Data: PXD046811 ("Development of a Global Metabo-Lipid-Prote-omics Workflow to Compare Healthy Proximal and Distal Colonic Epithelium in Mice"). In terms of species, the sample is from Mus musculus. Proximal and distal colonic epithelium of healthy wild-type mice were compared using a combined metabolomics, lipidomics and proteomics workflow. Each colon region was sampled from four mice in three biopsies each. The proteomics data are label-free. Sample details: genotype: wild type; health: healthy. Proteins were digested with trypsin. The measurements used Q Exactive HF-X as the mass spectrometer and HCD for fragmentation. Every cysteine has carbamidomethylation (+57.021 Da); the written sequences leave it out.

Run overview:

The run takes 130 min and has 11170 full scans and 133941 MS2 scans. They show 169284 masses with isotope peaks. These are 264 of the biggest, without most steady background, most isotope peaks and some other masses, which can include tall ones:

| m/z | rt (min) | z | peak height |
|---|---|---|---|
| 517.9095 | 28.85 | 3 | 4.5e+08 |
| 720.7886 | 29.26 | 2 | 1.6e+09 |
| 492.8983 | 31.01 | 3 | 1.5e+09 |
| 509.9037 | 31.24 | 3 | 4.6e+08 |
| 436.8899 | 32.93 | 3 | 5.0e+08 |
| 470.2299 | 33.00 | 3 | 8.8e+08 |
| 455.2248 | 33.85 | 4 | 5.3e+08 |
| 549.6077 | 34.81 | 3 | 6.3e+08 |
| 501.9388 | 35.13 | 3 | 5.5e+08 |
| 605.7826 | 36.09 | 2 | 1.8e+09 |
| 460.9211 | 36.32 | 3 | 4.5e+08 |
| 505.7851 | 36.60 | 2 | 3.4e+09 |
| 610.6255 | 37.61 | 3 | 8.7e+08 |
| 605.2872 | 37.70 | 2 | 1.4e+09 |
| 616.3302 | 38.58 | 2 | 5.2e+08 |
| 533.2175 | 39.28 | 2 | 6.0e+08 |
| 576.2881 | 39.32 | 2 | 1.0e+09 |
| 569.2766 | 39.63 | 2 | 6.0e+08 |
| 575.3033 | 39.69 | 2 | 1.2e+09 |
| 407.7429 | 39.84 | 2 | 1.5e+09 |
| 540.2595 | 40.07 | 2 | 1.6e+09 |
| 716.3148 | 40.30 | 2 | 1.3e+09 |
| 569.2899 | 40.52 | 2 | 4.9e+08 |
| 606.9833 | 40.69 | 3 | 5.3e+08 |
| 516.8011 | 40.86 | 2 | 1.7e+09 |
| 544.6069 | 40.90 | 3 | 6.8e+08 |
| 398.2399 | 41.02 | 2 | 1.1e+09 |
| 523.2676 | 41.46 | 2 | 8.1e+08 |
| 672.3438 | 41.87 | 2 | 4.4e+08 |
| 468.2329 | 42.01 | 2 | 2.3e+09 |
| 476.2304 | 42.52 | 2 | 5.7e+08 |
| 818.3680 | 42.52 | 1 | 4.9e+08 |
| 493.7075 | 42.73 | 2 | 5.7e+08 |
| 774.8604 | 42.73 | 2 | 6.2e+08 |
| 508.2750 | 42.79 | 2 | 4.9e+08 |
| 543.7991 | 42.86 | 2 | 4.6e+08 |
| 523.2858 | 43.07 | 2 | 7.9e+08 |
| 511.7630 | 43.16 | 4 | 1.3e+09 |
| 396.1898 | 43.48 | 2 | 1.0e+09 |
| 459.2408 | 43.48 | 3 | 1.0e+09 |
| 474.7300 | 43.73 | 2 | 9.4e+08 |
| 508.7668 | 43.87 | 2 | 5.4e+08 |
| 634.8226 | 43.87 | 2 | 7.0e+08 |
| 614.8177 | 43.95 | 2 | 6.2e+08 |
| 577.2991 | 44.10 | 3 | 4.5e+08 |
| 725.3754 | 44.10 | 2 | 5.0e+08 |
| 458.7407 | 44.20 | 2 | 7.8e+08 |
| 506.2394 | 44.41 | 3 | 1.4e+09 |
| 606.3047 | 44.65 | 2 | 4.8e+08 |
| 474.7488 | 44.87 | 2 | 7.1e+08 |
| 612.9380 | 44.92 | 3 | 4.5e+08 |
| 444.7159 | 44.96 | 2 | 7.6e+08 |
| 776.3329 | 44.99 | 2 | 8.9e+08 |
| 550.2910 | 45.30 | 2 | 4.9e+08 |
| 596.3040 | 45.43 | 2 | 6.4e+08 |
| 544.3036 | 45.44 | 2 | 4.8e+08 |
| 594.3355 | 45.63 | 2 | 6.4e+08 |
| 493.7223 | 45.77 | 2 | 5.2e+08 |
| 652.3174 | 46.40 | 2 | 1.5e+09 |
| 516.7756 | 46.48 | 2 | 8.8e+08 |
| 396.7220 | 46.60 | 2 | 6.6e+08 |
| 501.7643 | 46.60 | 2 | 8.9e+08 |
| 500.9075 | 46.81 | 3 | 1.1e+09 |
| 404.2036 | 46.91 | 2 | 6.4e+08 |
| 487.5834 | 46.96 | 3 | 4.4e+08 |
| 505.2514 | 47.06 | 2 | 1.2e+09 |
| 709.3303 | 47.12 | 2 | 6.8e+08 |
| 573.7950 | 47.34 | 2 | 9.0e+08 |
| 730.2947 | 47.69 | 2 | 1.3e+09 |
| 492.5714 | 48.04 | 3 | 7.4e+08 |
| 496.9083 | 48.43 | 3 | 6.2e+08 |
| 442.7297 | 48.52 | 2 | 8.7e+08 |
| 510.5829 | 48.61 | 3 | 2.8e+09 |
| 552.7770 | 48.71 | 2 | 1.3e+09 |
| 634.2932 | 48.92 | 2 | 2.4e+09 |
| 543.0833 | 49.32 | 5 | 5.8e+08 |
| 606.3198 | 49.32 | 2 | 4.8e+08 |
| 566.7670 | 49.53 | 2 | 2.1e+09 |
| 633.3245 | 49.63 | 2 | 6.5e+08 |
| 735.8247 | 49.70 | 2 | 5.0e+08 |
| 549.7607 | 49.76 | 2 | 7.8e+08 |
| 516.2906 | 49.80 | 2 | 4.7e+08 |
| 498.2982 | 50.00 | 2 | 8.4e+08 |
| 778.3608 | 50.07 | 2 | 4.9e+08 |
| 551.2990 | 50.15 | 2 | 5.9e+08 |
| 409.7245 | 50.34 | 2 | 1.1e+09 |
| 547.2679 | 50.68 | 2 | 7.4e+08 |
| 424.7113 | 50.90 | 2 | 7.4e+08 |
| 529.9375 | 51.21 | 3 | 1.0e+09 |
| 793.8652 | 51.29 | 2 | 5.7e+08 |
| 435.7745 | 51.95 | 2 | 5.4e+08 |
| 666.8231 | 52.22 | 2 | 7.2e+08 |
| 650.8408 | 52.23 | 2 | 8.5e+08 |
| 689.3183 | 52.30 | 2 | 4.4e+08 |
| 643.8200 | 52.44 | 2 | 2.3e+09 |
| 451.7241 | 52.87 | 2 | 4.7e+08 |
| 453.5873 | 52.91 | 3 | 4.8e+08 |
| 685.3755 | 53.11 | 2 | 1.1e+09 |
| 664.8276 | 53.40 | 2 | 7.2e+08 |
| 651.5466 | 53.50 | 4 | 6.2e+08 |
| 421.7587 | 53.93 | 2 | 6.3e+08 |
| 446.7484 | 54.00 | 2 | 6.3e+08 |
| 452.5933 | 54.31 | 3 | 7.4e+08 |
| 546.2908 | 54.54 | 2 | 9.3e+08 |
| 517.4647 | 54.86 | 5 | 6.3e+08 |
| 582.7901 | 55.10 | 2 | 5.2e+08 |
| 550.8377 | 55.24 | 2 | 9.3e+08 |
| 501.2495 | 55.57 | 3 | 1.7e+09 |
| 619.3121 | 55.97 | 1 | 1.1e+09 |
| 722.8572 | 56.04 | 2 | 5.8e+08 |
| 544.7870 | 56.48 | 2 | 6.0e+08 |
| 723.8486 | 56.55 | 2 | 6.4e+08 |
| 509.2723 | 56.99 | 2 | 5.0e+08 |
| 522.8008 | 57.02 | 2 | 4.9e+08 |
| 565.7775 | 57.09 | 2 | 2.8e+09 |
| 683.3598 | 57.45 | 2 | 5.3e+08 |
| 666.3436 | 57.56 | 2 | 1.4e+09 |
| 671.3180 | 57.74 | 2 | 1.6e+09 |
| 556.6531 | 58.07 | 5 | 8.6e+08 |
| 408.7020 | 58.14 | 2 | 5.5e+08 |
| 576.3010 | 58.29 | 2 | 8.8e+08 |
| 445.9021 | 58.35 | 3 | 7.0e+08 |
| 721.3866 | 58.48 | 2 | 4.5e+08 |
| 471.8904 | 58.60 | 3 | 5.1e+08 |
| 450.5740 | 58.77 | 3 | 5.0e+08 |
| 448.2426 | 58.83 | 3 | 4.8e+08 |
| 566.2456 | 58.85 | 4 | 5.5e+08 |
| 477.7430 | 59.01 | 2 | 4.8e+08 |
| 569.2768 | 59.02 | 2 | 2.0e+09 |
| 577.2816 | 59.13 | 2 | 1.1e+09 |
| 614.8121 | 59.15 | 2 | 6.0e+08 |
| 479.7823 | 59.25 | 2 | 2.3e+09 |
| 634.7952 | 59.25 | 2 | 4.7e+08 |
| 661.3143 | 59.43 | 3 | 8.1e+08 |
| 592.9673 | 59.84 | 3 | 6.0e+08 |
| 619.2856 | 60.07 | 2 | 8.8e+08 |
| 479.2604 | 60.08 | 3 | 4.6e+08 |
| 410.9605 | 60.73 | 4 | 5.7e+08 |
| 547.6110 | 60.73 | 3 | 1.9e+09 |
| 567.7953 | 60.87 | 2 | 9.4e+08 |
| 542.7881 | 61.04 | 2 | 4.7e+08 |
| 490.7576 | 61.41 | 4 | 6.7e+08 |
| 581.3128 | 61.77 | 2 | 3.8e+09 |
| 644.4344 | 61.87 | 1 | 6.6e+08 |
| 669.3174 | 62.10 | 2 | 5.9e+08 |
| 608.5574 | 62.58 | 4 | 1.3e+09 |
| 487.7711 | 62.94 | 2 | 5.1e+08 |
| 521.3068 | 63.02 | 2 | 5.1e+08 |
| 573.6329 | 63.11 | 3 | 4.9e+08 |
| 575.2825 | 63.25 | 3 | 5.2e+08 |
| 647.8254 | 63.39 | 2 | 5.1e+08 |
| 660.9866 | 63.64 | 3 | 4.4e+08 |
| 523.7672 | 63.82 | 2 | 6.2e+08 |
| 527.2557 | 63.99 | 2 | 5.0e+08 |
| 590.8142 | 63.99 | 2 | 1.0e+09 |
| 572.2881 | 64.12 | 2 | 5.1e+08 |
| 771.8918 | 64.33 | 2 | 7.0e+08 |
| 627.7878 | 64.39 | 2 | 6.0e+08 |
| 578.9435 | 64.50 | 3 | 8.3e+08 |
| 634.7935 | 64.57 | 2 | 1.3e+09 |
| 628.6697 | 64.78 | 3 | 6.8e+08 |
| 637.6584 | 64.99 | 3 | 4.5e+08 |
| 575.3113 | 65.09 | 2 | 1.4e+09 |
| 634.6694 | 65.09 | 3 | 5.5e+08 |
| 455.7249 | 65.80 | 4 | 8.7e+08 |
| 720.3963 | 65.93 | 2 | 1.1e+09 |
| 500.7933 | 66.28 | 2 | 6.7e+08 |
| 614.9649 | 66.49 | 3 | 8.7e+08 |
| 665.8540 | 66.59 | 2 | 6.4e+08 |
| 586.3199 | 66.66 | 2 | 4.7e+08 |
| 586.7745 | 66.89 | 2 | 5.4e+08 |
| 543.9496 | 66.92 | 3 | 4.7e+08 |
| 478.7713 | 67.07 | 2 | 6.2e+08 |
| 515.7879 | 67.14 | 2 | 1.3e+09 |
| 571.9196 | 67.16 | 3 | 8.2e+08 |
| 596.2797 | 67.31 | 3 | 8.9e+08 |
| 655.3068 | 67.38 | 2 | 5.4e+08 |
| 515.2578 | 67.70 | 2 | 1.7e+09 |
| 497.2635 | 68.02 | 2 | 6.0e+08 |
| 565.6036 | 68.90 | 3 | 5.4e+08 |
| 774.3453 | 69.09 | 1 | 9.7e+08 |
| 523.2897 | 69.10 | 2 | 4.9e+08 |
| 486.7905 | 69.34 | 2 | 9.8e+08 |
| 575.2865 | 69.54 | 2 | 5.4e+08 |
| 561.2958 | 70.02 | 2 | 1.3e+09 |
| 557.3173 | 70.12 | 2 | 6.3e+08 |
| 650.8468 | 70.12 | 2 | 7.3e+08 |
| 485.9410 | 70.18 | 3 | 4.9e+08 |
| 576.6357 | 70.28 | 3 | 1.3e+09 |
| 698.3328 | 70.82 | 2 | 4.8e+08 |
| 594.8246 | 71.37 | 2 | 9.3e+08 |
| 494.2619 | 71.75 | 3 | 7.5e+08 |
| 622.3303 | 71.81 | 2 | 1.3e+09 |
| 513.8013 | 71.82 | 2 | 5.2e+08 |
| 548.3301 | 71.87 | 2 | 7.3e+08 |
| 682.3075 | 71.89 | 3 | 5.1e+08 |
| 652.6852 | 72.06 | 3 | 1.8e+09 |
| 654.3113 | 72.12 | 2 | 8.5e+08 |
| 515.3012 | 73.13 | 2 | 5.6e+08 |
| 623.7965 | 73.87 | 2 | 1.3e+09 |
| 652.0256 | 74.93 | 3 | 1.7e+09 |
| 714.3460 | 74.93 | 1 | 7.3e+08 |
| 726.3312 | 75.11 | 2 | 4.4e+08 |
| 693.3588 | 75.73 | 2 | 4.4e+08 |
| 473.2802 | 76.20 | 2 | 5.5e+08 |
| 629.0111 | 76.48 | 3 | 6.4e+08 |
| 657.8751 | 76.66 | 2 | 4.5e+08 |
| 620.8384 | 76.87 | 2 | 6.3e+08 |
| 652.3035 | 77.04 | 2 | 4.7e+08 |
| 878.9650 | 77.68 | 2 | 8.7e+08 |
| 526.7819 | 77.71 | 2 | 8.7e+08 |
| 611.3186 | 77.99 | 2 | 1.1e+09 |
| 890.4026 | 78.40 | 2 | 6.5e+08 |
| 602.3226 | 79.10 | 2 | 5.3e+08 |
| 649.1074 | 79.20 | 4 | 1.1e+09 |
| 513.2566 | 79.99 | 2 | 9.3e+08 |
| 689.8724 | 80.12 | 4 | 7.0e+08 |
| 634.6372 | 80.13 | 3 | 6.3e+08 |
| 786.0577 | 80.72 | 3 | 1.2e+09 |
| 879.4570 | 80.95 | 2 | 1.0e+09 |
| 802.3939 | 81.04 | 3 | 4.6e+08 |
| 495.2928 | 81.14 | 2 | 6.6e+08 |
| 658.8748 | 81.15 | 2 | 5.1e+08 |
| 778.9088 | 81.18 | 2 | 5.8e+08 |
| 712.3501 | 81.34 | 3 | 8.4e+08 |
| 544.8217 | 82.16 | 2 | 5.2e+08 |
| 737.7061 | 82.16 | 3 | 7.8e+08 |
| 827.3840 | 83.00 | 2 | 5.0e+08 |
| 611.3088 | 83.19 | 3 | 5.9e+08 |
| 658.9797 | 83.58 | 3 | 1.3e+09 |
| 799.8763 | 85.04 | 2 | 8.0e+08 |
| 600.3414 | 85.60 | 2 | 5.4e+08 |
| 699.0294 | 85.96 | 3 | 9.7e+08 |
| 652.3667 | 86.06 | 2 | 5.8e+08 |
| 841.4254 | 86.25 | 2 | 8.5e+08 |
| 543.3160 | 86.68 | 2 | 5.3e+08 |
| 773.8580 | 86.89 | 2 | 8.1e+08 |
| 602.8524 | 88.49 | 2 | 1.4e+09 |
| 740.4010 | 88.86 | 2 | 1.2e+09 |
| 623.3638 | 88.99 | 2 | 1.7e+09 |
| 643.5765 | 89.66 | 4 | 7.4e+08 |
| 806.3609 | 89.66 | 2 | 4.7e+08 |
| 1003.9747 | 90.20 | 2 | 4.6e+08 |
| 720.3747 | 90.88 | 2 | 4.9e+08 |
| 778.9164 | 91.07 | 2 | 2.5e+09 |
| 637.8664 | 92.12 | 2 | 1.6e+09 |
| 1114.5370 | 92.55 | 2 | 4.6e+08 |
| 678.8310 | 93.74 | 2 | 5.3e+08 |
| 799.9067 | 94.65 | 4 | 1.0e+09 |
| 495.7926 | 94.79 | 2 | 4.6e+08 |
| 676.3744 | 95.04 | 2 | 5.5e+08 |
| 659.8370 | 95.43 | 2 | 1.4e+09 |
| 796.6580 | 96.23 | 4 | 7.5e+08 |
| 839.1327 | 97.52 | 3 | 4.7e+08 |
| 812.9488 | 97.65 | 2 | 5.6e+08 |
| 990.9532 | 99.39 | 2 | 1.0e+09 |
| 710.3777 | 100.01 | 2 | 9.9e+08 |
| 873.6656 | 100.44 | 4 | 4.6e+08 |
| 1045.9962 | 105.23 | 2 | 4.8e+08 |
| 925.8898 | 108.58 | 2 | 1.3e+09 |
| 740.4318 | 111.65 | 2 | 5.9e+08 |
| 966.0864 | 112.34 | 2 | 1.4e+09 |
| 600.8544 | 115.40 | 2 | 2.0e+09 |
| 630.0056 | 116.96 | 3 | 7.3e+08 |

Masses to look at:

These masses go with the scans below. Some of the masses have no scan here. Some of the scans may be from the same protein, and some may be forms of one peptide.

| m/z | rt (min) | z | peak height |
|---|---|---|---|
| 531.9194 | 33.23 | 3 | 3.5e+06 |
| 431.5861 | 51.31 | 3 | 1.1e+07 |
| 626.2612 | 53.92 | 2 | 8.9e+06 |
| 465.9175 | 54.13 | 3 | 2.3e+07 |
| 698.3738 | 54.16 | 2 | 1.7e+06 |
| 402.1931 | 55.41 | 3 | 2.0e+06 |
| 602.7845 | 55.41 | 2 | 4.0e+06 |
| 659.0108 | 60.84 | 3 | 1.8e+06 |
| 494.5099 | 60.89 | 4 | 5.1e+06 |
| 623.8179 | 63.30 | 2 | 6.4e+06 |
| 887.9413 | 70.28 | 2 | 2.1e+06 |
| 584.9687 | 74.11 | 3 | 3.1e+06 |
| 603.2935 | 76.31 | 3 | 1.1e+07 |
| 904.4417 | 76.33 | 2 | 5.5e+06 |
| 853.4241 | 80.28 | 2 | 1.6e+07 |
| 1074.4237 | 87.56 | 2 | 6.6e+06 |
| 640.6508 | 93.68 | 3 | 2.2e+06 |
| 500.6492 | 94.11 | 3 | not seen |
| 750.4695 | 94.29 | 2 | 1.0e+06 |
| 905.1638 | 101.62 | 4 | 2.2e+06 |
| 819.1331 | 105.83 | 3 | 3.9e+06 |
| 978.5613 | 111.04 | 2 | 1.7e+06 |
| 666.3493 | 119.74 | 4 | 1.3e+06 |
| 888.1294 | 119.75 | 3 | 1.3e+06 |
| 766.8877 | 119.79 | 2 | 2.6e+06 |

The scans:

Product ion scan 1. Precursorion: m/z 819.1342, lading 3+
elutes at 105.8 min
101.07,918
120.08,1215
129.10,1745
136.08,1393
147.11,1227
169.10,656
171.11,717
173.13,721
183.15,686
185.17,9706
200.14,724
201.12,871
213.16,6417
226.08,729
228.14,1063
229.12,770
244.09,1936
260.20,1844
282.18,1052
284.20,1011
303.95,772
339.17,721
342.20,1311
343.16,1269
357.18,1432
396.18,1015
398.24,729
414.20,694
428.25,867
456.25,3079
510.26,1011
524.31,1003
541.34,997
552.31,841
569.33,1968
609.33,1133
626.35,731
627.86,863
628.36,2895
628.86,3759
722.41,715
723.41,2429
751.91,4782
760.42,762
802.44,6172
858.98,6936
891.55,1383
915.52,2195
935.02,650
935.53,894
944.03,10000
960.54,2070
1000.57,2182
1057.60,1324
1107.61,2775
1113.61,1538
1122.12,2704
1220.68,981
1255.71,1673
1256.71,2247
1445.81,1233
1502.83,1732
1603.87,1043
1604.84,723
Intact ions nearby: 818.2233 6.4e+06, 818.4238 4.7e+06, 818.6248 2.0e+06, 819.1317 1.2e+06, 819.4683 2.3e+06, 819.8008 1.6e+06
Fragment assignments: 101.07 -> imm(Q), 120.08 -> imm(F), 129.10 -> y(1)-H2O, 147.11 -> y(1), 171.11 -> internal LG, 173.13 -> internal SL-CO, 185.17 -> a(2), 200.14 -> internal NL-CO, 201.12 -> internal SL, 213.16 -> b(2), 226.08 -> internal EN-H2O, 228.14 -> internal NL, 229.12 -> internal VE, 244.09 -> internal EN, 260.20 -> y(2), 284.20 -> internal LGI, 339.17 -> internal ENL-H2O, 342.20 -> b(3), 343.16 -> internal VEN, 357.18 -> internal ENL, 398.24 -> internal NLGI, 414.20 -> internal ENLG, 428.25 -> y(7)-H2O^2+, 456.25 -> b(4), 541.34 -> a(5), 552.31 -> b(5)-NH3, 569.33 -> b(5), 609.33 -> b(6)-NH3, 626.35 -> b(6), 722.41 -> b(7)-NH3, 723.41 -> y(12)^2+, 751.91 -> y(13)^2+, 760.42 -> y(6), 802.44 -> y(14)^2+, 858.98 -> y(15)^2+, 915.52 -> y(16)^2+, 935.02 -> y(17)-H2O^2+, 935.53 -> y(17)-NH3^2+, 944.03 -> y(17)^2+, 960.54 -> y(8), 1000.57 -> y(18)^2+, 1057.60 -> y(19)^2+, 1107.61 -> y(9), 1113.61 -> y(20)-NH3^2+, 1122.12 -> y(20)^2+, 1445.81 -> y(12), 1502.83 -> y(13), 1603.87 -> y(14)
What it could be:
1) IVENLGILTGPQLFSLNKEELK, probability 99%

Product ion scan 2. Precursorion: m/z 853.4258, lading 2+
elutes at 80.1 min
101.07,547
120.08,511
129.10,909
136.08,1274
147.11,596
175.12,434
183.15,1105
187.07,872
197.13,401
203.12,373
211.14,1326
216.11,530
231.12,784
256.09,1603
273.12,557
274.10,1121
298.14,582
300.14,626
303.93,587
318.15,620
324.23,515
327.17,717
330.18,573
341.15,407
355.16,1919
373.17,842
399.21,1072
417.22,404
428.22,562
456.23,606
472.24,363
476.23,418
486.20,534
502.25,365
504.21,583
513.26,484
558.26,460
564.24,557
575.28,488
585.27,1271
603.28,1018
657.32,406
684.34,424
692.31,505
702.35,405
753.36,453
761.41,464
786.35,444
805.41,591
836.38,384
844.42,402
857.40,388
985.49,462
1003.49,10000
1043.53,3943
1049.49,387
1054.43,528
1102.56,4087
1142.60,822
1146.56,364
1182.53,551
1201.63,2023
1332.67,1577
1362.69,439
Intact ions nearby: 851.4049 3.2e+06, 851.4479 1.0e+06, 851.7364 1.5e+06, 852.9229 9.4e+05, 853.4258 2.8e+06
Fragment assignments: 129.10 -> y(1)-H2O, 147.11 -> y(1), 187.07 -> b(2), 197.13 -> internal VP, 203.12 -> internal VM-CO, 231.12 -> internal VM, 256.09 -> b(3)-H2O, 274.10 -> b(3), 300.14 -> internal SVM-H2O, 318.15 -> internal SVM, 330.18 -> internal VMV, 355.16 -> b(4)-H2O, 373.17 -> b(4), 486.20 -> b(5)-H2O, 502.25 -> y(9)^2+, 504.21 -> b(5), 575.28 -> a(6), 585.27 -> b(6)-H2O, 603.28 -> b(6), 684.34 -> b(7)-H2O, 692.31 -> y(6), 702.35 -> b(7), 844.42 -> prec-NH3^2+, 985.49 -> y(9)-H2O, 1003.49 -> y(9), 1102.56 -> y(10), 1201.63 -> y(11), 1332.67 -> y(12)
What it could be:
1) GESVMVVPTLSEEEAK at M+1, probability 90%

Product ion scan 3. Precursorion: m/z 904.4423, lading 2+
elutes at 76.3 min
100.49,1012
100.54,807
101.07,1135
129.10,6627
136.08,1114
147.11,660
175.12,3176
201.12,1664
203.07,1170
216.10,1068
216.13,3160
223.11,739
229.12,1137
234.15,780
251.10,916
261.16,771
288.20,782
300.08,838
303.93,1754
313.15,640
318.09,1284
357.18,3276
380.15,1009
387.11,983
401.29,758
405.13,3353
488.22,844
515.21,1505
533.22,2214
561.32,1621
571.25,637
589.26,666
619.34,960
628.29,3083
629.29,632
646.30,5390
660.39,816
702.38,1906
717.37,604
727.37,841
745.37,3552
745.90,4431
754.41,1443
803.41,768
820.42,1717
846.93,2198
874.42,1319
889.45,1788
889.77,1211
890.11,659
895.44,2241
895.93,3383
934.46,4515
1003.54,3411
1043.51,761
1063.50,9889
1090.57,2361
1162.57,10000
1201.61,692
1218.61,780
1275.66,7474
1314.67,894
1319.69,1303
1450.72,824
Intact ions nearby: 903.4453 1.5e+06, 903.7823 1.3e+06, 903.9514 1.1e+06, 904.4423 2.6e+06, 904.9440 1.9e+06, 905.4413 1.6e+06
Fragment assignments: 175.12 -> y(1), 201.12 -> internal VE-CO, 203.07 -> b(2), 216.13 -> internal SK, 229.12 -> internal VE, 288.20 -> y(2), 300.08 -> b(3)-H2O, 318.09 -> b(3), 387.11 -> b(4)-H2O, 401.29 -> y(3), 405.13 -> b(4), 515.21 -> b(5)-H2O, 533.22 -> b(5), 561.32 -> y(4), 628.29 -> b(6)-H2O, 646.30 -> b(6), 660.39 -> y(5), 702.38 -> y(11)^2+, 727.37 -> b(7)-H2O, 745.37 -> b(7), 745.90 -> y(12)^2+, 803.41 -> y(13)^2+, 820.42 -> y(6), 846.93 -> y(14)^2+, 874.42 -> b(8), 895.44 -> prec-H2O^2+, 895.93 -> prec-NH3^2+, 934.46 -> y(7), 1063.50 -> y(8), 1162.57 -> y(9), 1275.66 -> y(10)
What it could be:
1) DSDSKLVENCVCLLR, probability 99%

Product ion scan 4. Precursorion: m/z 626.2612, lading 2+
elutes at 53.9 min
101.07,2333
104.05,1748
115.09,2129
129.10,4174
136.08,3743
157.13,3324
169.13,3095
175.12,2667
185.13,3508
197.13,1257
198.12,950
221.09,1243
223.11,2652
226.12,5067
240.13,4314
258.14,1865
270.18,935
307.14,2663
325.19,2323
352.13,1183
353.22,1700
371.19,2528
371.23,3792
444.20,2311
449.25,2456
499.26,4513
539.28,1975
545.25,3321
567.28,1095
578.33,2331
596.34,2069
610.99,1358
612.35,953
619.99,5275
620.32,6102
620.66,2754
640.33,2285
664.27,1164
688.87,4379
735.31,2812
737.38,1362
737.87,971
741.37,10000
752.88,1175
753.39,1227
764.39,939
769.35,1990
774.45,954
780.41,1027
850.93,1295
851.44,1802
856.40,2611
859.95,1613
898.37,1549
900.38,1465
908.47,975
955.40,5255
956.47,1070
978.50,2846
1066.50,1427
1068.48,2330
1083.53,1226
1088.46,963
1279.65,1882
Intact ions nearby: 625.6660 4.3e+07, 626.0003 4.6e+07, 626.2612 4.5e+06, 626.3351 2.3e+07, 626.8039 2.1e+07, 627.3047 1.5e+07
Fragment assignments: 104.05 -> imm(M), 136.08 -> imm(Y), 175.12 -> y(1), 221.09 -> b(2), 352.13 -> b(3), 567.28 -> y(5), 769.35 -> y(7), 900.38 -> y(8), 1088.46 -> y(10)
What it could be:
1) YGMMSDYGTAR, probability 85%

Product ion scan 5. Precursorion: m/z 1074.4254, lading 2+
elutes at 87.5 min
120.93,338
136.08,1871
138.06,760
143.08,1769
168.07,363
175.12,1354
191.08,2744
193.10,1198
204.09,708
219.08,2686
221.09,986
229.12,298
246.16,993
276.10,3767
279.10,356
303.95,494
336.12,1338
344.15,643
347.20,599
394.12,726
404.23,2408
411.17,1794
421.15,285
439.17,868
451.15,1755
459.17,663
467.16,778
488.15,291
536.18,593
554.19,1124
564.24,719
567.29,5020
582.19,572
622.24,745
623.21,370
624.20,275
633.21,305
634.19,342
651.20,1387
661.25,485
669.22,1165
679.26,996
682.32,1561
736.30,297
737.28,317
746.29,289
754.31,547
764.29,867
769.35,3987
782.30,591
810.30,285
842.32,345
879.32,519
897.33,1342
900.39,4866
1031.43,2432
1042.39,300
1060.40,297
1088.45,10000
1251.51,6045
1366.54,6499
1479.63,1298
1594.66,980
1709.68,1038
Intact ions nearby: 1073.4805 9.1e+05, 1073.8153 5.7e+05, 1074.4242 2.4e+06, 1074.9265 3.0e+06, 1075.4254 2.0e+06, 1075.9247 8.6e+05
Relative to scan 4, this peptide measures about 896.33 Da heavier. Shared peaks include that scan's y(1), y(5), y(7), y(8) and y(10).
Fragment assignments: 136.08 -> imm(Y), 175.12 -> y(1), 191.08 -> a(2), 193.10 -> internal GY-CO, 219.08 -> b(2), 221.09 -> internal GY, 229.12 -> internal DL, 246.16 -> y(2), 276.10 -> b(3), 279.10 -> internal YD, 336.12 -> internal GYD, 344.15 -> internal DDL, 347.20 -> y(3), 394.12 -> internal YDD, 404.23 -> y(4), 411.17 -> a(4), 421.15 -> b(4)-H2O, 439.17 -> b(4), 451.15 -> internal GYDD, 459.17 -> internal DDLD, 467.16 -> internal MGYD, 536.18 -> b(5)-H2O, 554.19 -> b(5), 567.29 -> y(5), 669.22 -> b(6), 682.32 -> y(6), 754.31 -> a(7), 764.29 -> b(7)-H2O, 769.35 -> y(7), 782.30 -> b(7), 879.32 -> b(8)-H2O, 897.33 -> b(8), 900.39 -> y(8), 1031.43 -> y(9), 1042.39 -> b(9)-H2O, 1060.40 -> b(9), 1088.45 -> y(10), 1251.51 -> y(11), 1366.54 -> y(12), 1479.63 -> y(13), 1594.66 -> y(14), 1709.68 -> y(15)
What it could be:
1) SMGYDDLDYGMMSDYGTAR, probability 99%

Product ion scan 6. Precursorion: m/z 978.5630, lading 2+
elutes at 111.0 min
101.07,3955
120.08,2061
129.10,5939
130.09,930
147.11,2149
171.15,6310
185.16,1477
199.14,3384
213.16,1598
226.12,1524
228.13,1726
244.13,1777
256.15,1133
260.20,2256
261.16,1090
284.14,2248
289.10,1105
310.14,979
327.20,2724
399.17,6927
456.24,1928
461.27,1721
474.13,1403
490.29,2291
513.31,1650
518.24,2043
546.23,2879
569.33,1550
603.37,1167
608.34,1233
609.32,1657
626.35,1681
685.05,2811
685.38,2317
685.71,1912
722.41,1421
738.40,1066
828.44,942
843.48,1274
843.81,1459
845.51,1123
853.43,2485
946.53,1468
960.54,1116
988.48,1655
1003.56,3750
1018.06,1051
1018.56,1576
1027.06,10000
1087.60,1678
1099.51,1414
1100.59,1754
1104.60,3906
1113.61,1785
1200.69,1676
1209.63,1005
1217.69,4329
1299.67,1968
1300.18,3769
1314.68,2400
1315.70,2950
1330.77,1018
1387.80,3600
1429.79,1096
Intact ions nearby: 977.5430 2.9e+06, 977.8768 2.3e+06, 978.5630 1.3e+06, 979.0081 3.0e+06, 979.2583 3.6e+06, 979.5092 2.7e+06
Compared with scan 1, this peptide measures about 499.27 Da lighter. Recurring here: that scan's b(2), b(4), b(5), b(6) and y(1). Shifted by that mass: that scan's y(6) to 261.16 (y(2) here), y(8) to 461.27 (y(4) here), y(9) to 608.34 (y(5) here), y(12) to 946.53 (y(8) here), y(13) to 1003.56 (y(9) here).
Fragment assignments: 101.07 -> imm(Q), 120.08 -> imm(F), 129.10 -> y(1)-H2O, 130.09 -> y(1)-NH3, 147.11 -> y(1), 185.16 -> a(2), 213.16 -> b(2), 244.13 -> y(2)-NH3, 261.16 -> y(2), 456.24 -> b(4), 461.27 -> y(4), 569.33 -> b(5), 608.34 -> y(5), 609.32 -> b(6)-NH3, 626.35 -> b(6), 722.41 -> b(7)-NH3, 946.53 -> y(8), 1003.56 -> y(9), 1104.60 -> y(10), 1217.69 -> y(11), 1330.77 -> y(12), 1387.80 -> y(13)
What it could be:
1) IVENLGILTGPQLFSLNK, probability 99%

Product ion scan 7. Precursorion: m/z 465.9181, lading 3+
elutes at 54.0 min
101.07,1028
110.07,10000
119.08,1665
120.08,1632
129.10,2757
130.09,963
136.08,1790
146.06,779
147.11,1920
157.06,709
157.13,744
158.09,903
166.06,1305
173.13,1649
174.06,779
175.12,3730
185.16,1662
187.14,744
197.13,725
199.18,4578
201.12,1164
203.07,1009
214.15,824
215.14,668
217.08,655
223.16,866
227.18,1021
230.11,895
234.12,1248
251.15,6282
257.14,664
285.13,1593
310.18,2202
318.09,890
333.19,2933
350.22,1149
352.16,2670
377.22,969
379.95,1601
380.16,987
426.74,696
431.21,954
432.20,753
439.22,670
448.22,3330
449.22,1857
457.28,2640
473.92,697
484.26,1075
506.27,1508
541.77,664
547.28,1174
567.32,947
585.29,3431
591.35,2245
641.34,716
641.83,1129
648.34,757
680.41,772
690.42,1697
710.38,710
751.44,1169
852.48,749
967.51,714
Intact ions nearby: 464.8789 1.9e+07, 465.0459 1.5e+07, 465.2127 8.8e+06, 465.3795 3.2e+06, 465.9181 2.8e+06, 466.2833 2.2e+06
Fragment assignments: 129.10 -> y(1)-H2O, 130.09 -> y(1)-NH3, 136.08 -> imm(Y), 147.11 -> y(1), 199.18 -> a(2), 227.18 -> b(2), 310.18 -> y(2), 318.09 -> internal SDD, 426.74 -> y(7)^2+, 439.22 -> y(3), 484.26 -> y(8)^2+, 541.77 -> y(9)^2+, 567.32 -> y(4), 585.29 -> y(10)^2+, 641.83 -> y(11)^2+, 680.41 -> y(5), 751.44 -> y(6), 852.48 -> y(7), 967.51 -> y(8)
What it could be:
1) ILSDDTALKEYK, probability 99%

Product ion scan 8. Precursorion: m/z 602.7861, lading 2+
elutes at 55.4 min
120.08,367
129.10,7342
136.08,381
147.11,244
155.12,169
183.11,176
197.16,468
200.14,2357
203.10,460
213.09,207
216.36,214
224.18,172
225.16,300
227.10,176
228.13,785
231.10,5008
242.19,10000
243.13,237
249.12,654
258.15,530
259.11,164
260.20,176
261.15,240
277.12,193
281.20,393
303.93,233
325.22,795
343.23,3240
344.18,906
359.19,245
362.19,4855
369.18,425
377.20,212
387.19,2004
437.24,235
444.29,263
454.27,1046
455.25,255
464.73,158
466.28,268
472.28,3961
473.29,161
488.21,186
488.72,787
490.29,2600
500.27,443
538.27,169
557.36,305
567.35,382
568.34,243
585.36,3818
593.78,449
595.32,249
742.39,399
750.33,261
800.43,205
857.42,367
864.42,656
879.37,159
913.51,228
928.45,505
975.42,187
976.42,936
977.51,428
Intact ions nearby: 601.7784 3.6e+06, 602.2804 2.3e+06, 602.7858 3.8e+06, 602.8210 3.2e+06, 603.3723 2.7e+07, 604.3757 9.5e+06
Fragment assignments: 120.08 -> imm(F), 129.10 -> y(1)-H2O, 136.08 -> imm(Y), 147.11 -> y(1), 249.12 -> a(2), 259.11 -> b(2)-H2O, 277.12 -> b(2), 464.73 -> y(7)^2+, 466.28 -> y(3), 538.27 -> y(8)^2+, 593.78 -> prec-H2O^2+, 595.32 -> y(4), 742.39 -> y(5), 857.42 -> y(6), 928.45 -> y(7)
What it could be:
1) EFADFEYRK, probability 90%

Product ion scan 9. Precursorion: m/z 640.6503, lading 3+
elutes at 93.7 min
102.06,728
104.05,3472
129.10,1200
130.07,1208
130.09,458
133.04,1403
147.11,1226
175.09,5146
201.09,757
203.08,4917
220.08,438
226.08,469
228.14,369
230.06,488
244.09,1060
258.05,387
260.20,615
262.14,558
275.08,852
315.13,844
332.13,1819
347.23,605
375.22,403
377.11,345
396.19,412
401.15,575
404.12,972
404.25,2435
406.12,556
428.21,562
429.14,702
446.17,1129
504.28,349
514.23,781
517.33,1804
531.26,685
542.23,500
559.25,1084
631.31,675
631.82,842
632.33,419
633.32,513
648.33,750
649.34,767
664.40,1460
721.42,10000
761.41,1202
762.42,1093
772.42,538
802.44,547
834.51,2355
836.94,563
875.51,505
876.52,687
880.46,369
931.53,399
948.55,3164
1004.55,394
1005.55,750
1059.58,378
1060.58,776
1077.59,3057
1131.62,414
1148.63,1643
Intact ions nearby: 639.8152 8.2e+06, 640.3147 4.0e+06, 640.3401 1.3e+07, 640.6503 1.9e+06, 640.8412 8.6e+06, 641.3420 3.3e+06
Fragment assignments: 102.06 -> imm(E), 129.10 -> y(1)-H2O, 130.09 -> y(1)-NH3, 133.04 -> a(1), 147.11 -> y(1), 220.08 -> a(2), 230.06 -> b(2)-H2O, 260.20 -> y(2), 377.11 -> b(3), 772.42 -> y(13)^2+, 802.44 -> y(7), 836.94 -> y(14)^2+, 880.46 -> y(15)^2+
What it could be:
1) CSELEEELKNVTNNLK, probability 90%
Likely interfering peptide: MAENLGFLGSLK [z=2] - 203.08 -> b(2), 332.13 -> b(3), 347.23 -> y(3), 404.25 -> y(4), 446.17 -> b(4), 517.33 -> y(5), 559.25 -> b(5), 664.40 -> y(6), 721.42 -> y(7), 834.51 -> y(8), 948.55 -> y(9), 1077.59 -> y(10), 1148.63 -> y(11)

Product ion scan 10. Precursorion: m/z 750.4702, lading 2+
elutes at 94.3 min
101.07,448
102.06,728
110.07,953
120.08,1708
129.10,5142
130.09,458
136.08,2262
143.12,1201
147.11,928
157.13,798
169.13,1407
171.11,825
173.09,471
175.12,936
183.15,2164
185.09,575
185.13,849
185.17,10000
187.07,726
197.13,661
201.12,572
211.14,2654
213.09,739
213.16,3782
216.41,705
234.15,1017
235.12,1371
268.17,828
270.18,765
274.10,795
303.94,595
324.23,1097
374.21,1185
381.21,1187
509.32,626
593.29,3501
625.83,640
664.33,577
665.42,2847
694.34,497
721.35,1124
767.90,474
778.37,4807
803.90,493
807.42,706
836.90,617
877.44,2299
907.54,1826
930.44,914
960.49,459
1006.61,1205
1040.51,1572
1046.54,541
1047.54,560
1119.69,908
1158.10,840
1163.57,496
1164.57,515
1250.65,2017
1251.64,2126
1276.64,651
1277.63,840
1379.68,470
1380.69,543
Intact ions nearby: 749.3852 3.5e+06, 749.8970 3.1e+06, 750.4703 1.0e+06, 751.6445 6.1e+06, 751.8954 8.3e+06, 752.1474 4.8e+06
Fragment assignments: 110.07 -> imm(H), 129.10 -> y(1)-H2O, 130.09 -> y(1)-NH3, 143.12 -> a(2), 147.11 -> y(1), 171.11 -> b(2), 268.17 -> b(3), 509.32 -> y(4), 665.42 -> y(12)^2+, 907.54 -> y(8), 1006.61 -> y(9), 1119.69 -> y(10)
What it could be:
1) GIPILVGLLDHPKK, probability 90%
Likely interfering peptide: VLGESPVPHTMLNLKEPLYVGGAPDFSK [z=4] - 213.16 -> b(2), 234.15 -> y(2), 270.18 -> b(3), 593.29 -> y(5), 664.33 -> y(6), 721.35 -> y(7), 778.37 -> y(8), 877.44 -> y(9), 1040.51 -> y(10), 1250.65 -> y(12), 1379.68 -> y(13)

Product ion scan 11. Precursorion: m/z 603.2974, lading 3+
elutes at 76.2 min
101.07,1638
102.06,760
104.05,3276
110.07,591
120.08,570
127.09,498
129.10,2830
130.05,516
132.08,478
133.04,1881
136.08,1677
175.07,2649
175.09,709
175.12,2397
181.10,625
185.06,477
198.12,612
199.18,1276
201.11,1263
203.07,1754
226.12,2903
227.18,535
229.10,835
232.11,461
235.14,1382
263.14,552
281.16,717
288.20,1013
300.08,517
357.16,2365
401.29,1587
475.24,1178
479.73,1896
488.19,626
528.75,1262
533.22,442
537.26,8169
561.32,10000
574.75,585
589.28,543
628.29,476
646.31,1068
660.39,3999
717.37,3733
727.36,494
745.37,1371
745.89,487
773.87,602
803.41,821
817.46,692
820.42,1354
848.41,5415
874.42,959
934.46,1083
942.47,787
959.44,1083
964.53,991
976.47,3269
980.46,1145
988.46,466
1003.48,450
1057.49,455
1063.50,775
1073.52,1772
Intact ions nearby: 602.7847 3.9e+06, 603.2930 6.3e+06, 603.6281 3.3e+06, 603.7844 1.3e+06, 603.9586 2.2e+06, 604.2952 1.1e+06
The same neutral mass as scan 3, at another charge and at about the same time. The peaks in common include that scan's y(3), y(4), y(5), y(6), y(7), y(8), y(12)^2+ and y(13)^2+.
Fragment assignments: 102.06 -> imm(E), 133.04 -> imm(C(cam)), 175.07 -> a(2), 175.12 -> y(1), 185.06 -> b(2)-H2O, 203.07 -> b(2), 281.16 -> y(4)^2+, 288.20 -> y(2), 300.08 -> b(3)-H2O, 401.29 -> y(3), 533.22 -> b(5), 561.32 -> y(4), 574.75 -> b(10)^2+, 646.31 -> b(6), 660.39 -> y(5), 727.36 -> b(7)-H2O, 745.37 -> b(7), 745.89 -> y(12)^2+, 803.41 -> y(13)^2+, 820.42 -> y(6), 874.42 -> b(8), 934.46 -> y(7), 988.46 -> b(9), 1063.50 -> y(8)
What it could be:
1) DSDSKLVENCVCLLR, probability 99%
Likely interfering peptide: MPQMIENWR [z=2] - 229.10 -> b(2), 357.16 -> b(3), 475.24 -> y(3), 717.37 -> y(5), 848.41 -> y(6), 976.47 -> y(7), 1073.52 -> y(8)

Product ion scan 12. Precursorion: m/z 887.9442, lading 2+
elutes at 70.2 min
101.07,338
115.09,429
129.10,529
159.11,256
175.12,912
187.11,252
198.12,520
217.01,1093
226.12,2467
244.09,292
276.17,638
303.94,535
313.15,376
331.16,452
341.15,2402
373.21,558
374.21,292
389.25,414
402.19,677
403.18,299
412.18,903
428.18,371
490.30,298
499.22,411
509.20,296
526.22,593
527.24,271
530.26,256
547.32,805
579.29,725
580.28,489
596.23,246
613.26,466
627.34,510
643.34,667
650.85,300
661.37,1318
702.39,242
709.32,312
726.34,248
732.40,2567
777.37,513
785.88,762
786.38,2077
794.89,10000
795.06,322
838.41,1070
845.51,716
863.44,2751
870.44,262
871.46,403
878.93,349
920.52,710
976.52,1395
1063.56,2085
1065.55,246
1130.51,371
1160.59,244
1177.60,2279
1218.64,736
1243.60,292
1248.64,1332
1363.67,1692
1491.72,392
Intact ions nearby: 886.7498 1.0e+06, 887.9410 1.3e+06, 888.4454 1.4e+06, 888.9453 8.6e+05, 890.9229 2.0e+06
Fragment assignments: 101.07 -> imm(Q), 159.11 -> a(2), 175.12 -> y(1), 187.11 -> b(2), 198.12 -> internal PQ-CO, 226.12 -> internal PQ, 244.09 -> internal QD, 276.17 -> y(2), 313.15 -> internal SPQ, 341.15 -> internal PQD, 373.21 -> internal GTLT, 389.25 -> y(3), 428.18 -> internal SPQD, 490.30 -> y(4), 526.22 -> internal PQDAN, 527.24 -> b(5), 547.32 -> y(5), 613.26 -> internal PQDANS, 661.37 -> y(6), 732.40 -> y(7), 785.88 -> y(15)-H2O^2+, 786.38 -> y(15)-NH3^2+, 794.89 -> y(15)^2+, 838.41 -> y(16)^2+, 863.44 -> y(8), 878.93 -> prec-H2O^2+, 976.52 -> y(9), 1063.56 -> y(10), 1177.60 -> y(11), 1248.64 -> y(12), 1363.67 -> y(13), 1491.72 -> y(14)
What it could be:
1) VSPQDANSLMANGTLTR, probability 99%

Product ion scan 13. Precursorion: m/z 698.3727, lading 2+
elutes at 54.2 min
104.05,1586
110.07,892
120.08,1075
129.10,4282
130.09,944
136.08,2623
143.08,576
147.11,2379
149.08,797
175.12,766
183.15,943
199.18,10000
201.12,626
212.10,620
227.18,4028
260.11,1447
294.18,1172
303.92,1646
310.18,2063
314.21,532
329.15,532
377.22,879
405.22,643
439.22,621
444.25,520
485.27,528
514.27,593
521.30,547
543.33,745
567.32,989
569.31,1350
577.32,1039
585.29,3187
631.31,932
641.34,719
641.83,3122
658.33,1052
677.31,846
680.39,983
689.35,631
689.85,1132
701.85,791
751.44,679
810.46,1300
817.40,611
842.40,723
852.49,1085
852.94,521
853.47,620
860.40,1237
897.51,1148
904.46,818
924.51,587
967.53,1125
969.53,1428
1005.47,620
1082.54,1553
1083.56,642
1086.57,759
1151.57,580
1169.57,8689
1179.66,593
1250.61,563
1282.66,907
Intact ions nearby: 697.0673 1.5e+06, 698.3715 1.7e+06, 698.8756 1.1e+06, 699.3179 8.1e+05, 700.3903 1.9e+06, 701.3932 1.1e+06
Same neutral mass as scan 7, at another charge and at about the same time. Recurring here: scan 7's y(3), y(4), y(5), y(6), y(7), y(8), y(10)^2+ and y(11)^2+.
Fragment assignments: 129.10 -> y(1)-H2O, 130.09 -> y(1)-NH3, 136.08 -> imm(Y), 147.11 -> y(1), 199.18 -> a(2), 201.12 -> internal LS, 227.18 -> b(2), 310.18 -> y(2), 314.21 -> b(3), 439.22 -> y(3), 567.32 -> y(4), 585.29 -> y(10)^2+, 641.83 -> y(11)^2+, 680.39 -> y(5), 689.85 -> prec-NH3^2+, 751.44 -> y(6), 852.49 -> y(7), 967.53 -> y(8), 1082.54 -> y(9), 1086.57 -> b(10), 1151.57 -> y(10)-H2O, 1169.57 -> y(10), 1282.66 -> y(11)
What it could be:
1) ILSDDTALKEYK, probability 99%

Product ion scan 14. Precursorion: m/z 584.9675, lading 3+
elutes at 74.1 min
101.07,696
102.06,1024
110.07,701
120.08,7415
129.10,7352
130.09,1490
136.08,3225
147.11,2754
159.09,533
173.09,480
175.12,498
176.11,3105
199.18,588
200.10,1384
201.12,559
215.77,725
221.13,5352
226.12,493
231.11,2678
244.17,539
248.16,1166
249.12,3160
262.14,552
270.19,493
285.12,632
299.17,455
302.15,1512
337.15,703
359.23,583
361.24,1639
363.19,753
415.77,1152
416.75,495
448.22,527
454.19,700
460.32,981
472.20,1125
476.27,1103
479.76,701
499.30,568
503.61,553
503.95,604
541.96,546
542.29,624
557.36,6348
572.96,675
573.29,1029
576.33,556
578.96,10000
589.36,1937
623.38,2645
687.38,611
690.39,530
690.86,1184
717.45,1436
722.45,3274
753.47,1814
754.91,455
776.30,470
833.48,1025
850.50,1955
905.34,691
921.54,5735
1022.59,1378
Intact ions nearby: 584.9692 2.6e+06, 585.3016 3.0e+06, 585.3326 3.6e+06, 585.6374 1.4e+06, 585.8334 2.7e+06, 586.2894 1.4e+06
Fragment assignments: 102.06 -> a(1), 129.10 -> y(1)-H2O, 130.09 -> y(1)-NH3, 136.08 -> imm(Y), 147.11 -> y(1), 173.09 -> y(3)-H2O^2+, 262.14 -> y(2), 359.23 -> y(6)^2+, 363.19 -> y(3), 415.77 -> y(7)^2+, 476.27 -> y(4), 503.61 -> y(12)^3+, 503.95 -> y(12)^3+ iso1, 541.96 -> y(13)^3+, 542.29 -> y(13)^3+ iso1, 578.96 -> prec-H2O^3+, 589.36 -> y(5), 690.86 -> y(11)^2+, 717.45 -> y(6), 754.91 -> y(12)^2+
What it could be:
1) EDKYEEEIKILTDK, probability 99%

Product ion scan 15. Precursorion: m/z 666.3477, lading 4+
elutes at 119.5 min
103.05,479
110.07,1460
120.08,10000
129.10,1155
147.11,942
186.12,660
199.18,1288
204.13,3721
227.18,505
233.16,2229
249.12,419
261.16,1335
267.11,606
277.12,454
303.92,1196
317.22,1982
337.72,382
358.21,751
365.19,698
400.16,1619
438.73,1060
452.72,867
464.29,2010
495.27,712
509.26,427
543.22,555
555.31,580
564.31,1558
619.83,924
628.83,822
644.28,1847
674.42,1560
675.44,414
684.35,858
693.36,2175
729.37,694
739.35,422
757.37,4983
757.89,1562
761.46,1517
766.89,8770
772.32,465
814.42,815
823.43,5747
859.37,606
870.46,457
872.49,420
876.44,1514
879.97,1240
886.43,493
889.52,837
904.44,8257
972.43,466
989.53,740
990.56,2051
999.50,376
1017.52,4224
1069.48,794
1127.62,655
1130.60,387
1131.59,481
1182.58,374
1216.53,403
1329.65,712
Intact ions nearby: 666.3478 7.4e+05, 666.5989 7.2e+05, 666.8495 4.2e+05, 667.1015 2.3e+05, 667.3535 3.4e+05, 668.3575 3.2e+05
Fragment assignments: 110.07 -> imm(H), 120.08 -> imm(F), 129.10 -> y(1)-H2O, 147.11 -> y(1), 186.12 -> y(2)-H2O, 199.18 -> internal II-CO, 204.13 -> y(2), 227.18 -> internal II, 233.16 -> internal FL-CO, 249.12 -> internal FE-CO, 261.16 -> internal FL, 267.11 -> internal EH, 277.12 -> internal FE, 317.22 -> y(3), 337.72 -> y(6)^2+, 358.21 -> internal PFL, 400.16 -> b(3), 452.72 -> b(7)^2+, 464.29 -> y(4), 495.27 -> internal HPFL, 509.26 -> b(8)^2+, 543.22 -> internal FEEH, 555.31 -> y(10)-H2O^2+, 564.31 -> y(10)^2+, 619.83 -> y(11)-H2O^2+, 628.83 -> y(11)^2+, 644.28 -> b(5), 674.42 -> y(6), 684.35 -> y(12)-H2O^2+, 693.36 -> y(12)^2+, 729.37 -> a(6), 739.35 -> b(6)-H2O, 757.37 -> b(6), 757.89 -> y(13)-H2O^2+, 761.46 -> y(7), 766.89 -> y(13)^2+, 814.42 -> y(14)-H2O^2+, 823.43 -> y(14)^2+, 872.49 -> y(8)-NH3, 876.44 -> a(7), 879.97 -> y(15)^2+, 886.43 -> b(7)-H2O, 889.52 -> y(8), 904.44 -> b(7), 989.53 -> a(8), 990.56 -> y(9), 999.50 -> b(8)-H2O, 1017.52 -> b(8), 1127.62 -> y(10), 1130.60 -> b(9)
What it could be:
1) FDHPFLFIIFEEHTQSPIFLGK, probability 99%

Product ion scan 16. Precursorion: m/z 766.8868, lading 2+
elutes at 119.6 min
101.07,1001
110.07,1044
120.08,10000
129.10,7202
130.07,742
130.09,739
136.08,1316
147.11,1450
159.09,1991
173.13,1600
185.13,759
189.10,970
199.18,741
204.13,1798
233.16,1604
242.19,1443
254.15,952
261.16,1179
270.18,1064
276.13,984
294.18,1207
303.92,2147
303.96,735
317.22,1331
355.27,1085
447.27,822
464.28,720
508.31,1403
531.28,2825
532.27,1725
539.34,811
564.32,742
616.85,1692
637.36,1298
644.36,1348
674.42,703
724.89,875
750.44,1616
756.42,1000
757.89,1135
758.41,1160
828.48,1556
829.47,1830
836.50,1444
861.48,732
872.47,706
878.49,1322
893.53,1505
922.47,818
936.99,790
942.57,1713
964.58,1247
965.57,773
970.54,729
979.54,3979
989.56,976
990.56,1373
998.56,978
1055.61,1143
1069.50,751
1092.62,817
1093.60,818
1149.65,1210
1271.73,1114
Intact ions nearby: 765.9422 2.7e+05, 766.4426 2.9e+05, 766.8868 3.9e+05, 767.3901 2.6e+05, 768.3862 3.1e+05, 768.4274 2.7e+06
Compared with scan 15, this peptide measures about 1129.60 Da lighter. The peaks in common include scan 15's y(1), y(2), y(3), y(4), y(6), y(9) and y(10)^2+.
Fragment assignments: 101.07 -> imm(Q), 110.07 -> imm(H), 120.08 -> imm(F), 129.10 -> y(1)-H2O, 130.09 -> y(1)-NH3, 147.11 -> y(1), 204.13 -> y(2), 317.22 -> y(3), 447.27 -> y(4)-NH3, 464.28 -> y(4), 564.32 -> y(10)^2+, 674.42 -> y(6), 757.89 -> prec-H2O^2+, 990.56 -> y(9), 1069.50 -> b(9)
What it could be:
1) FEEHTQSPIFLGK, probability 90%

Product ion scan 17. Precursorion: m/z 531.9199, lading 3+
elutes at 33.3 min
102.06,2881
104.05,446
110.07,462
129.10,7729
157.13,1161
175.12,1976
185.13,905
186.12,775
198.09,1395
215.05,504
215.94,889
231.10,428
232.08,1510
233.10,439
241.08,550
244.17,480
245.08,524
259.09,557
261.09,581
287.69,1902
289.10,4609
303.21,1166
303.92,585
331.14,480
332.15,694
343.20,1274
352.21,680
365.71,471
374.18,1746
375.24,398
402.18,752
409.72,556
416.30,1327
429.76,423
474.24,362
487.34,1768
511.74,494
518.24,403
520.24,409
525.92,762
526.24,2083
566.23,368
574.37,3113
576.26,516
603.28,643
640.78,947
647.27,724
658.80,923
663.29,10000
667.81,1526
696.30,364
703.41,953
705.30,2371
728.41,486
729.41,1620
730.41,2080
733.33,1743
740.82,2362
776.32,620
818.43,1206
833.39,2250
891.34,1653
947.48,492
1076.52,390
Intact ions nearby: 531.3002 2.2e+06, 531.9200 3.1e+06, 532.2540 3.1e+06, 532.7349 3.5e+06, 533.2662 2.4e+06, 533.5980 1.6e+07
Fragment assignments: 102.06 -> imm(E), 104.05 -> imm(M), 175.12 -> y(1), 244.17 -> y(4)^2+, 287.69 -> y(5)^2+, 303.21 -> y(2), 343.20 -> y(6)-H2O^2+, 352.21 -> y(6)^2+, 409.72 -> y(7)^2+, 416.30 -> y(3), 474.24 -> y(8)^2+, 487.34 -> y(4), 525.92 -> prec-H2O^3+, 526.24 -> prec-NH3^3+, 574.37 -> y(5), 603.28 -> y(10)^2+, 647.27 -> b(5), 658.80 -> y(11)-H2O^2+, 667.81 -> y(11)^2+, 703.41 -> y(6), 733.33 -> y(12)^2+, 776.32 -> b(6), 818.43 -> y(7), 891.34 -> b(7), 947.48 -> y(8), 1076.52 -> y(9)
What it could be:
1) KMEEEEDESALKR, probability 99%

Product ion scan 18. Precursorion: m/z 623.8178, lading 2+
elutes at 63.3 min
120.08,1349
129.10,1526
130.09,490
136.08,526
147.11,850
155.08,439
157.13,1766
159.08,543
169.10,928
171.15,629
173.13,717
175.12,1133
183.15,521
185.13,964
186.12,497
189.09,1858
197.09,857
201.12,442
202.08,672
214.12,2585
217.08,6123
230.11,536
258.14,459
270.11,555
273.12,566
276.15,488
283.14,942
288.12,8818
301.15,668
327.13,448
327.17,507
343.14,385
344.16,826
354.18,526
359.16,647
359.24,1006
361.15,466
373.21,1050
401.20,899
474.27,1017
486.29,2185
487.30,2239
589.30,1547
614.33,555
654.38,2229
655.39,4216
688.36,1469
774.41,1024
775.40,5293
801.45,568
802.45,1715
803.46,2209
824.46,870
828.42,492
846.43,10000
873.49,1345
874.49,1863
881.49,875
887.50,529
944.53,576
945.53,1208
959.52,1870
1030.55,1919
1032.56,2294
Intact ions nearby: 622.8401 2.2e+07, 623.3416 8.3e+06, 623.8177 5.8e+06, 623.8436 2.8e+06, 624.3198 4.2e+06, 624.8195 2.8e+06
Fragment assignments: 157.13 -> internal AI-CO, 159.08 -> internal AS, 175.12 -> y(1), 185.13 -> internal AI, 189.09 -> a(2), 217.08 -> b(2), 258.14 -> internal ASV, 270.11 -> b(3)-H2O, 288.12 -> b(3), 359.24 -> y(3), 373.21 -> a(4), 401.20 -> b(4), 474.27 -> y(4), 589.30 -> y(5), 688.36 -> y(6), 775.40 -> y(7), 828.42 -> y(8)-H2O, 846.43 -> y(8), 959.52 -> y(9), 1030.55 -> y(10)
What it could be:
1) SEAIASVDDAIR, probability 99%

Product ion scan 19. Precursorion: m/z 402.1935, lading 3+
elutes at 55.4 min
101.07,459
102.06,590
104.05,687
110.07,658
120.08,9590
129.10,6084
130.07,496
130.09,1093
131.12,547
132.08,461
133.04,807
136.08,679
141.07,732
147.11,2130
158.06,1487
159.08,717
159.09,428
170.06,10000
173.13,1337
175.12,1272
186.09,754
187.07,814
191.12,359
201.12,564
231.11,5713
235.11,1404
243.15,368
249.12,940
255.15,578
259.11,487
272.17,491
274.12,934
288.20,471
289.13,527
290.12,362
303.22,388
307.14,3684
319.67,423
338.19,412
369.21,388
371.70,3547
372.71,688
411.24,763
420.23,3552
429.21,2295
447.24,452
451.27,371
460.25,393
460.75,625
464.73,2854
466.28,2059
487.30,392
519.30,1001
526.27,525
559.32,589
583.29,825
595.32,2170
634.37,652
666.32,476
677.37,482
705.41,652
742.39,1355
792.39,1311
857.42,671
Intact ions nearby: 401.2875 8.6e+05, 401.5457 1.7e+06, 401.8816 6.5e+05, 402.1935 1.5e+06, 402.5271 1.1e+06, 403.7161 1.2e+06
The same neutral mass as scan 8, at another charge and at about the same time. Recurring here: scan 8's y(1), y(3), y(4), y(5), y(6) and y(7)^2+.
Fragment assignments: 102.06 -> a(1), 120.08 -> imm(F), 129.10 -> y(1)-H2O, 130.09 -> y(1)-NH3, 136.08 -> imm(Y), 147.11 -> y(1), 249.12 -> a(2), 259.11 -> b(2)-H2O, 303.22 -> y(2), 371.70 -> y(5)^2+, 429.21 -> y(6)^2+, 464.73 -> y(7)^2+, 466.28 -> y(3), 595.32 -> y(4), 742.39 -> y(5), 857.42 -> y(6)
What it could be:
1) EFADFEYRK, probability 99%

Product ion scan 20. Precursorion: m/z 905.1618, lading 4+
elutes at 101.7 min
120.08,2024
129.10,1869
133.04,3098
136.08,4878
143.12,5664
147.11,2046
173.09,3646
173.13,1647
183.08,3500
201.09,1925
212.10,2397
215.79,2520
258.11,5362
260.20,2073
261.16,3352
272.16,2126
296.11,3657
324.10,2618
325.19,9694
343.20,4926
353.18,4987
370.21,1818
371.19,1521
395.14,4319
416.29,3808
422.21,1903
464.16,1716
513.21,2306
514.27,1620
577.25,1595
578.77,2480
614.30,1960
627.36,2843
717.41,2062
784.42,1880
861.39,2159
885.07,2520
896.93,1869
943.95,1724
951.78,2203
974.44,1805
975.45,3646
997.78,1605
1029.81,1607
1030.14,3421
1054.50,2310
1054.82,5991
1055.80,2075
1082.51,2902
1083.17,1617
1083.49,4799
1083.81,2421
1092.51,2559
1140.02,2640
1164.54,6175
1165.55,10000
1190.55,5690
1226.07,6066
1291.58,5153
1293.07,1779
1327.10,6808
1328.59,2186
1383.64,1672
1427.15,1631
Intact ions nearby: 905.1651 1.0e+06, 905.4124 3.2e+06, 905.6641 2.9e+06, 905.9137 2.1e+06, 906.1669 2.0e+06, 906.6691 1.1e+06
Fragment assignments: 129.10 -> y(1)-H2O, 133.04 -> imm(C(cam)), 136.08 -> imm(Y), 147.11 -> y(1), 173.09 -> a(2), 183.08 -> b(2)-H2O, 201.09 -> b(2), 258.11 -> b(3), 260.20 -> y(2), 272.16 -> internal ASI, 296.11 -> internal CY-CO, 324.10 -> internal CY, 343.20 -> a(4), 353.18 -> b(4)-H2O, 371.19 -> b(4), 395.14 -> internal CYA, 416.29 -> y(4), 513.21 -> b(5)-H2O, 717.41 -> y(7), 861.39 -> y(22)^3+, 885.07 -> y(23)^3+, 951.78 -> y(25)^3+, 975.45 -> y(26)^3+, 1029.81 -> y(27)^3+, 1030.14 -> y(27)^3+ iso1, 1082.51 -> y(18)^2+, 1140.02 -> y(19)^2+, 1190.55 -> y(20)^2+, 1226.07 -> y(21)^2+, 1291.58 -> y(22)^2+, 1327.10 -> y(23)^2+, 1383.64 -> y(24)^2+, 1427.15 -> y(25)^2+
What it could be:
1) EAGICYASIAMATDYDCWKEHEEAVSVDGVLK, probability 99%

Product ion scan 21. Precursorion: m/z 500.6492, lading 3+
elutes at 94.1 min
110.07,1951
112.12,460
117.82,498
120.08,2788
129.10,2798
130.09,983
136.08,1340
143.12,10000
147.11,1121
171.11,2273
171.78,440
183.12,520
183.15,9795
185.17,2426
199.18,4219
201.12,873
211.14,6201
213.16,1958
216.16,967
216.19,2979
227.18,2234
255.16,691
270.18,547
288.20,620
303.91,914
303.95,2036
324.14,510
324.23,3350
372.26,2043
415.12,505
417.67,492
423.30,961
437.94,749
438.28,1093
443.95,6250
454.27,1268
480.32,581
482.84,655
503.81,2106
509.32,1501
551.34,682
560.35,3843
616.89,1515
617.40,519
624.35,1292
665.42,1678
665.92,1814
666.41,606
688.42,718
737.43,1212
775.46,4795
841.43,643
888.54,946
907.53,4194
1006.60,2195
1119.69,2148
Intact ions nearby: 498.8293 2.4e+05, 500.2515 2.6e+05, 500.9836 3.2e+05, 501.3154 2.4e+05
Same neutral mass as scan 10, in a different charge state and at about the same time. Recurring here: that scan's b(2), y(1), y(4), y(8), y(9), y(10) and y(12)^2+.
Fragment assignments: 110.07 -> imm(H), 129.10 -> y(1)-H2O, 130.09 -> y(1)-NH3, 143.12 -> a(2), 147.11 -> y(1), 171.11 -> b(2), 255.16 -> y(4)^2+, 270.18 -> internal LVG, 324.23 -> internal IPI, 372.26 -> y(3), 423.30 -> internal PILV, 443.95 -> y(12)^3+, 454.27 -> y(8)^2+, 480.32 -> internal PILVG, 503.81 -> y(9)^2+, 509.32 -> y(4), 551.34 -> y(10)-H2O^2+, 560.35 -> y(10)^2+, 616.89 -> y(11)^2+, 624.35 -> y(5), 665.42 -> y(12)^2+, 665.92 -> y(12)^2+ iso1, 737.43 -> y(6), 907.53 -> y(8), 1006.60 -> y(9), 1119.69 -> y(10)
What it could be:
1) GIPILVGLLDHPKK, probability 99%

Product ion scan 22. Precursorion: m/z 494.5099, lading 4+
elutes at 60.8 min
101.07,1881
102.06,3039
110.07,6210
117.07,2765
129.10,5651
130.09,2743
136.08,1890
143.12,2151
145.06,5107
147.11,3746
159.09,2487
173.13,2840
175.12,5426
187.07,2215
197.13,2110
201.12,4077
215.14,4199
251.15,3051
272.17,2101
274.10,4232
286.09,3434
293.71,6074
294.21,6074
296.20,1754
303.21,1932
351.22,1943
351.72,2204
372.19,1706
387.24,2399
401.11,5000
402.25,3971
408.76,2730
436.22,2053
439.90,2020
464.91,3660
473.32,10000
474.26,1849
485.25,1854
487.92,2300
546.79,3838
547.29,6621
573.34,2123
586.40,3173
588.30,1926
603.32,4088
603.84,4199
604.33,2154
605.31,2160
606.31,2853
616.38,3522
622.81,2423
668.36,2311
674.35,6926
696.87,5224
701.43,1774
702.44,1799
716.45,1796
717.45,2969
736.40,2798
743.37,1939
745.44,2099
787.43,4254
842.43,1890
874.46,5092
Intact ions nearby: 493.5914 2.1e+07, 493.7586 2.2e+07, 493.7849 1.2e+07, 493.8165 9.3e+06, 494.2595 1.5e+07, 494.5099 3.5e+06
Fragment assignments: 101.07 -> imm(Q), 110.07 -> imm(H), 136.08 -> imm(Y), 175.12 -> y(1), 272.17 -> y(2), 573.34 -> y(5), 736.40 -> y(6)
What it could be:
1) LNGPQDHNHLLYSTIPR, probability 90%

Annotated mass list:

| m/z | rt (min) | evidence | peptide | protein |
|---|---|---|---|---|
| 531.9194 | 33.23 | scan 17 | KMEEEEDESALKR | Mcm6 |
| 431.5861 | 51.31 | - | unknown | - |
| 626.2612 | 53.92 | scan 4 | YGMMSDYGTAR | Ctnnd1 |
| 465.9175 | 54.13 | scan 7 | ILSDDTALKEYK | Rad23b |
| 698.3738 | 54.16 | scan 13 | ILSDDTALKEYK | Rad23b |
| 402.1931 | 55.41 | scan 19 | EFADFEYRK | Lsm14a |
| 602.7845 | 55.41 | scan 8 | EFADFEYRK | Lsm14a |
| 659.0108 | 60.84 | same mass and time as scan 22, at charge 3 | LNGPQDHNHLLYSTIPR | Ctnnd1 |
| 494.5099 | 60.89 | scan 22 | LNGPQDHNHLLYSTIPR | Ctnnd1 |
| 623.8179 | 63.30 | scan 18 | SEAIASVDDAIR | Eps8l2 |
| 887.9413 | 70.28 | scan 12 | VSPQDANSLMANGTLTR | Ctnnd1 |
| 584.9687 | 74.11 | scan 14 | EDKYEEEIKILTDK | Tpm3 |
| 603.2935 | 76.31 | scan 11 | DSDSKLVENCVCLLR | Ctnnd1 |
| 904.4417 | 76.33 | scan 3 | DSDSKLVENCVCLLR | Ctnnd1 |
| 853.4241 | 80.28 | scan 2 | GESVMVVPTLSEEEAK at M+1 | - |
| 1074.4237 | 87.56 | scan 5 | SMGYDDLDYGMMSDYGTAR | Ctnnd1 |
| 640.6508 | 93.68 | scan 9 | CSELEEELKNVTNNLK | Tpm3 |
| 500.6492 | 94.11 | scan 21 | GIPILVGLLDHPKK | Ctnnd1 |
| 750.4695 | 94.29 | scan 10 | GIPILVGLLDHPKK | Ctnnd1 |
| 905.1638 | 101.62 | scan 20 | EAGICYASIAMATDYDCWKEHEEAVSVDGVLK | Mtap |
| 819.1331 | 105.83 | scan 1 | IVENLGILTGPQLFSLNKEELK | Eps8l2 |
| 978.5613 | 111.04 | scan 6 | IVENLGILTGPQLFSLNK | Eps8l2 |
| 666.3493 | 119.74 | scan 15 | FDHPFLFIIFEEHTQSPIFLGK | Serpina1a |
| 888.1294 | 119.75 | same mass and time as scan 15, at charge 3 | FDHPFLFIIFEEHTQSPIFLGK | Serpina1a |
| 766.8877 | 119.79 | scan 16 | FEEHTQSPIFLGK | Serpina1a |

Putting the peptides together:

- Scans 1, 6 and 18: 3 peptides of Epidermal growth factor receptor kinase substrate 8-like protein 2 (Eps8l2, Q99K30). These scans cover residues 65-76 and 649-670 of its 729 residues.
- Scans 3, 4, 5, 10, 11, 12, 21 and 22: 6 peptides of Catenin delta-1 (Ctnnd1, P30999). These scans cover residues 46-62, 85-101, 288-306, 409-422 and 570-584 of its 938 residues.
- Scans 9 and 14: 2 peptides of Tropomyosin alpha-3 chain (Tpm3, P21107). These scans cover residues 191-206 and 219-232 of its 285 residues.
- Scans 15 and 16: 2 peptides of Alpha-1-antitrypsin 1-1 (Serpina1a, P07758). These scans cover residues 385-406 of its 413 residues.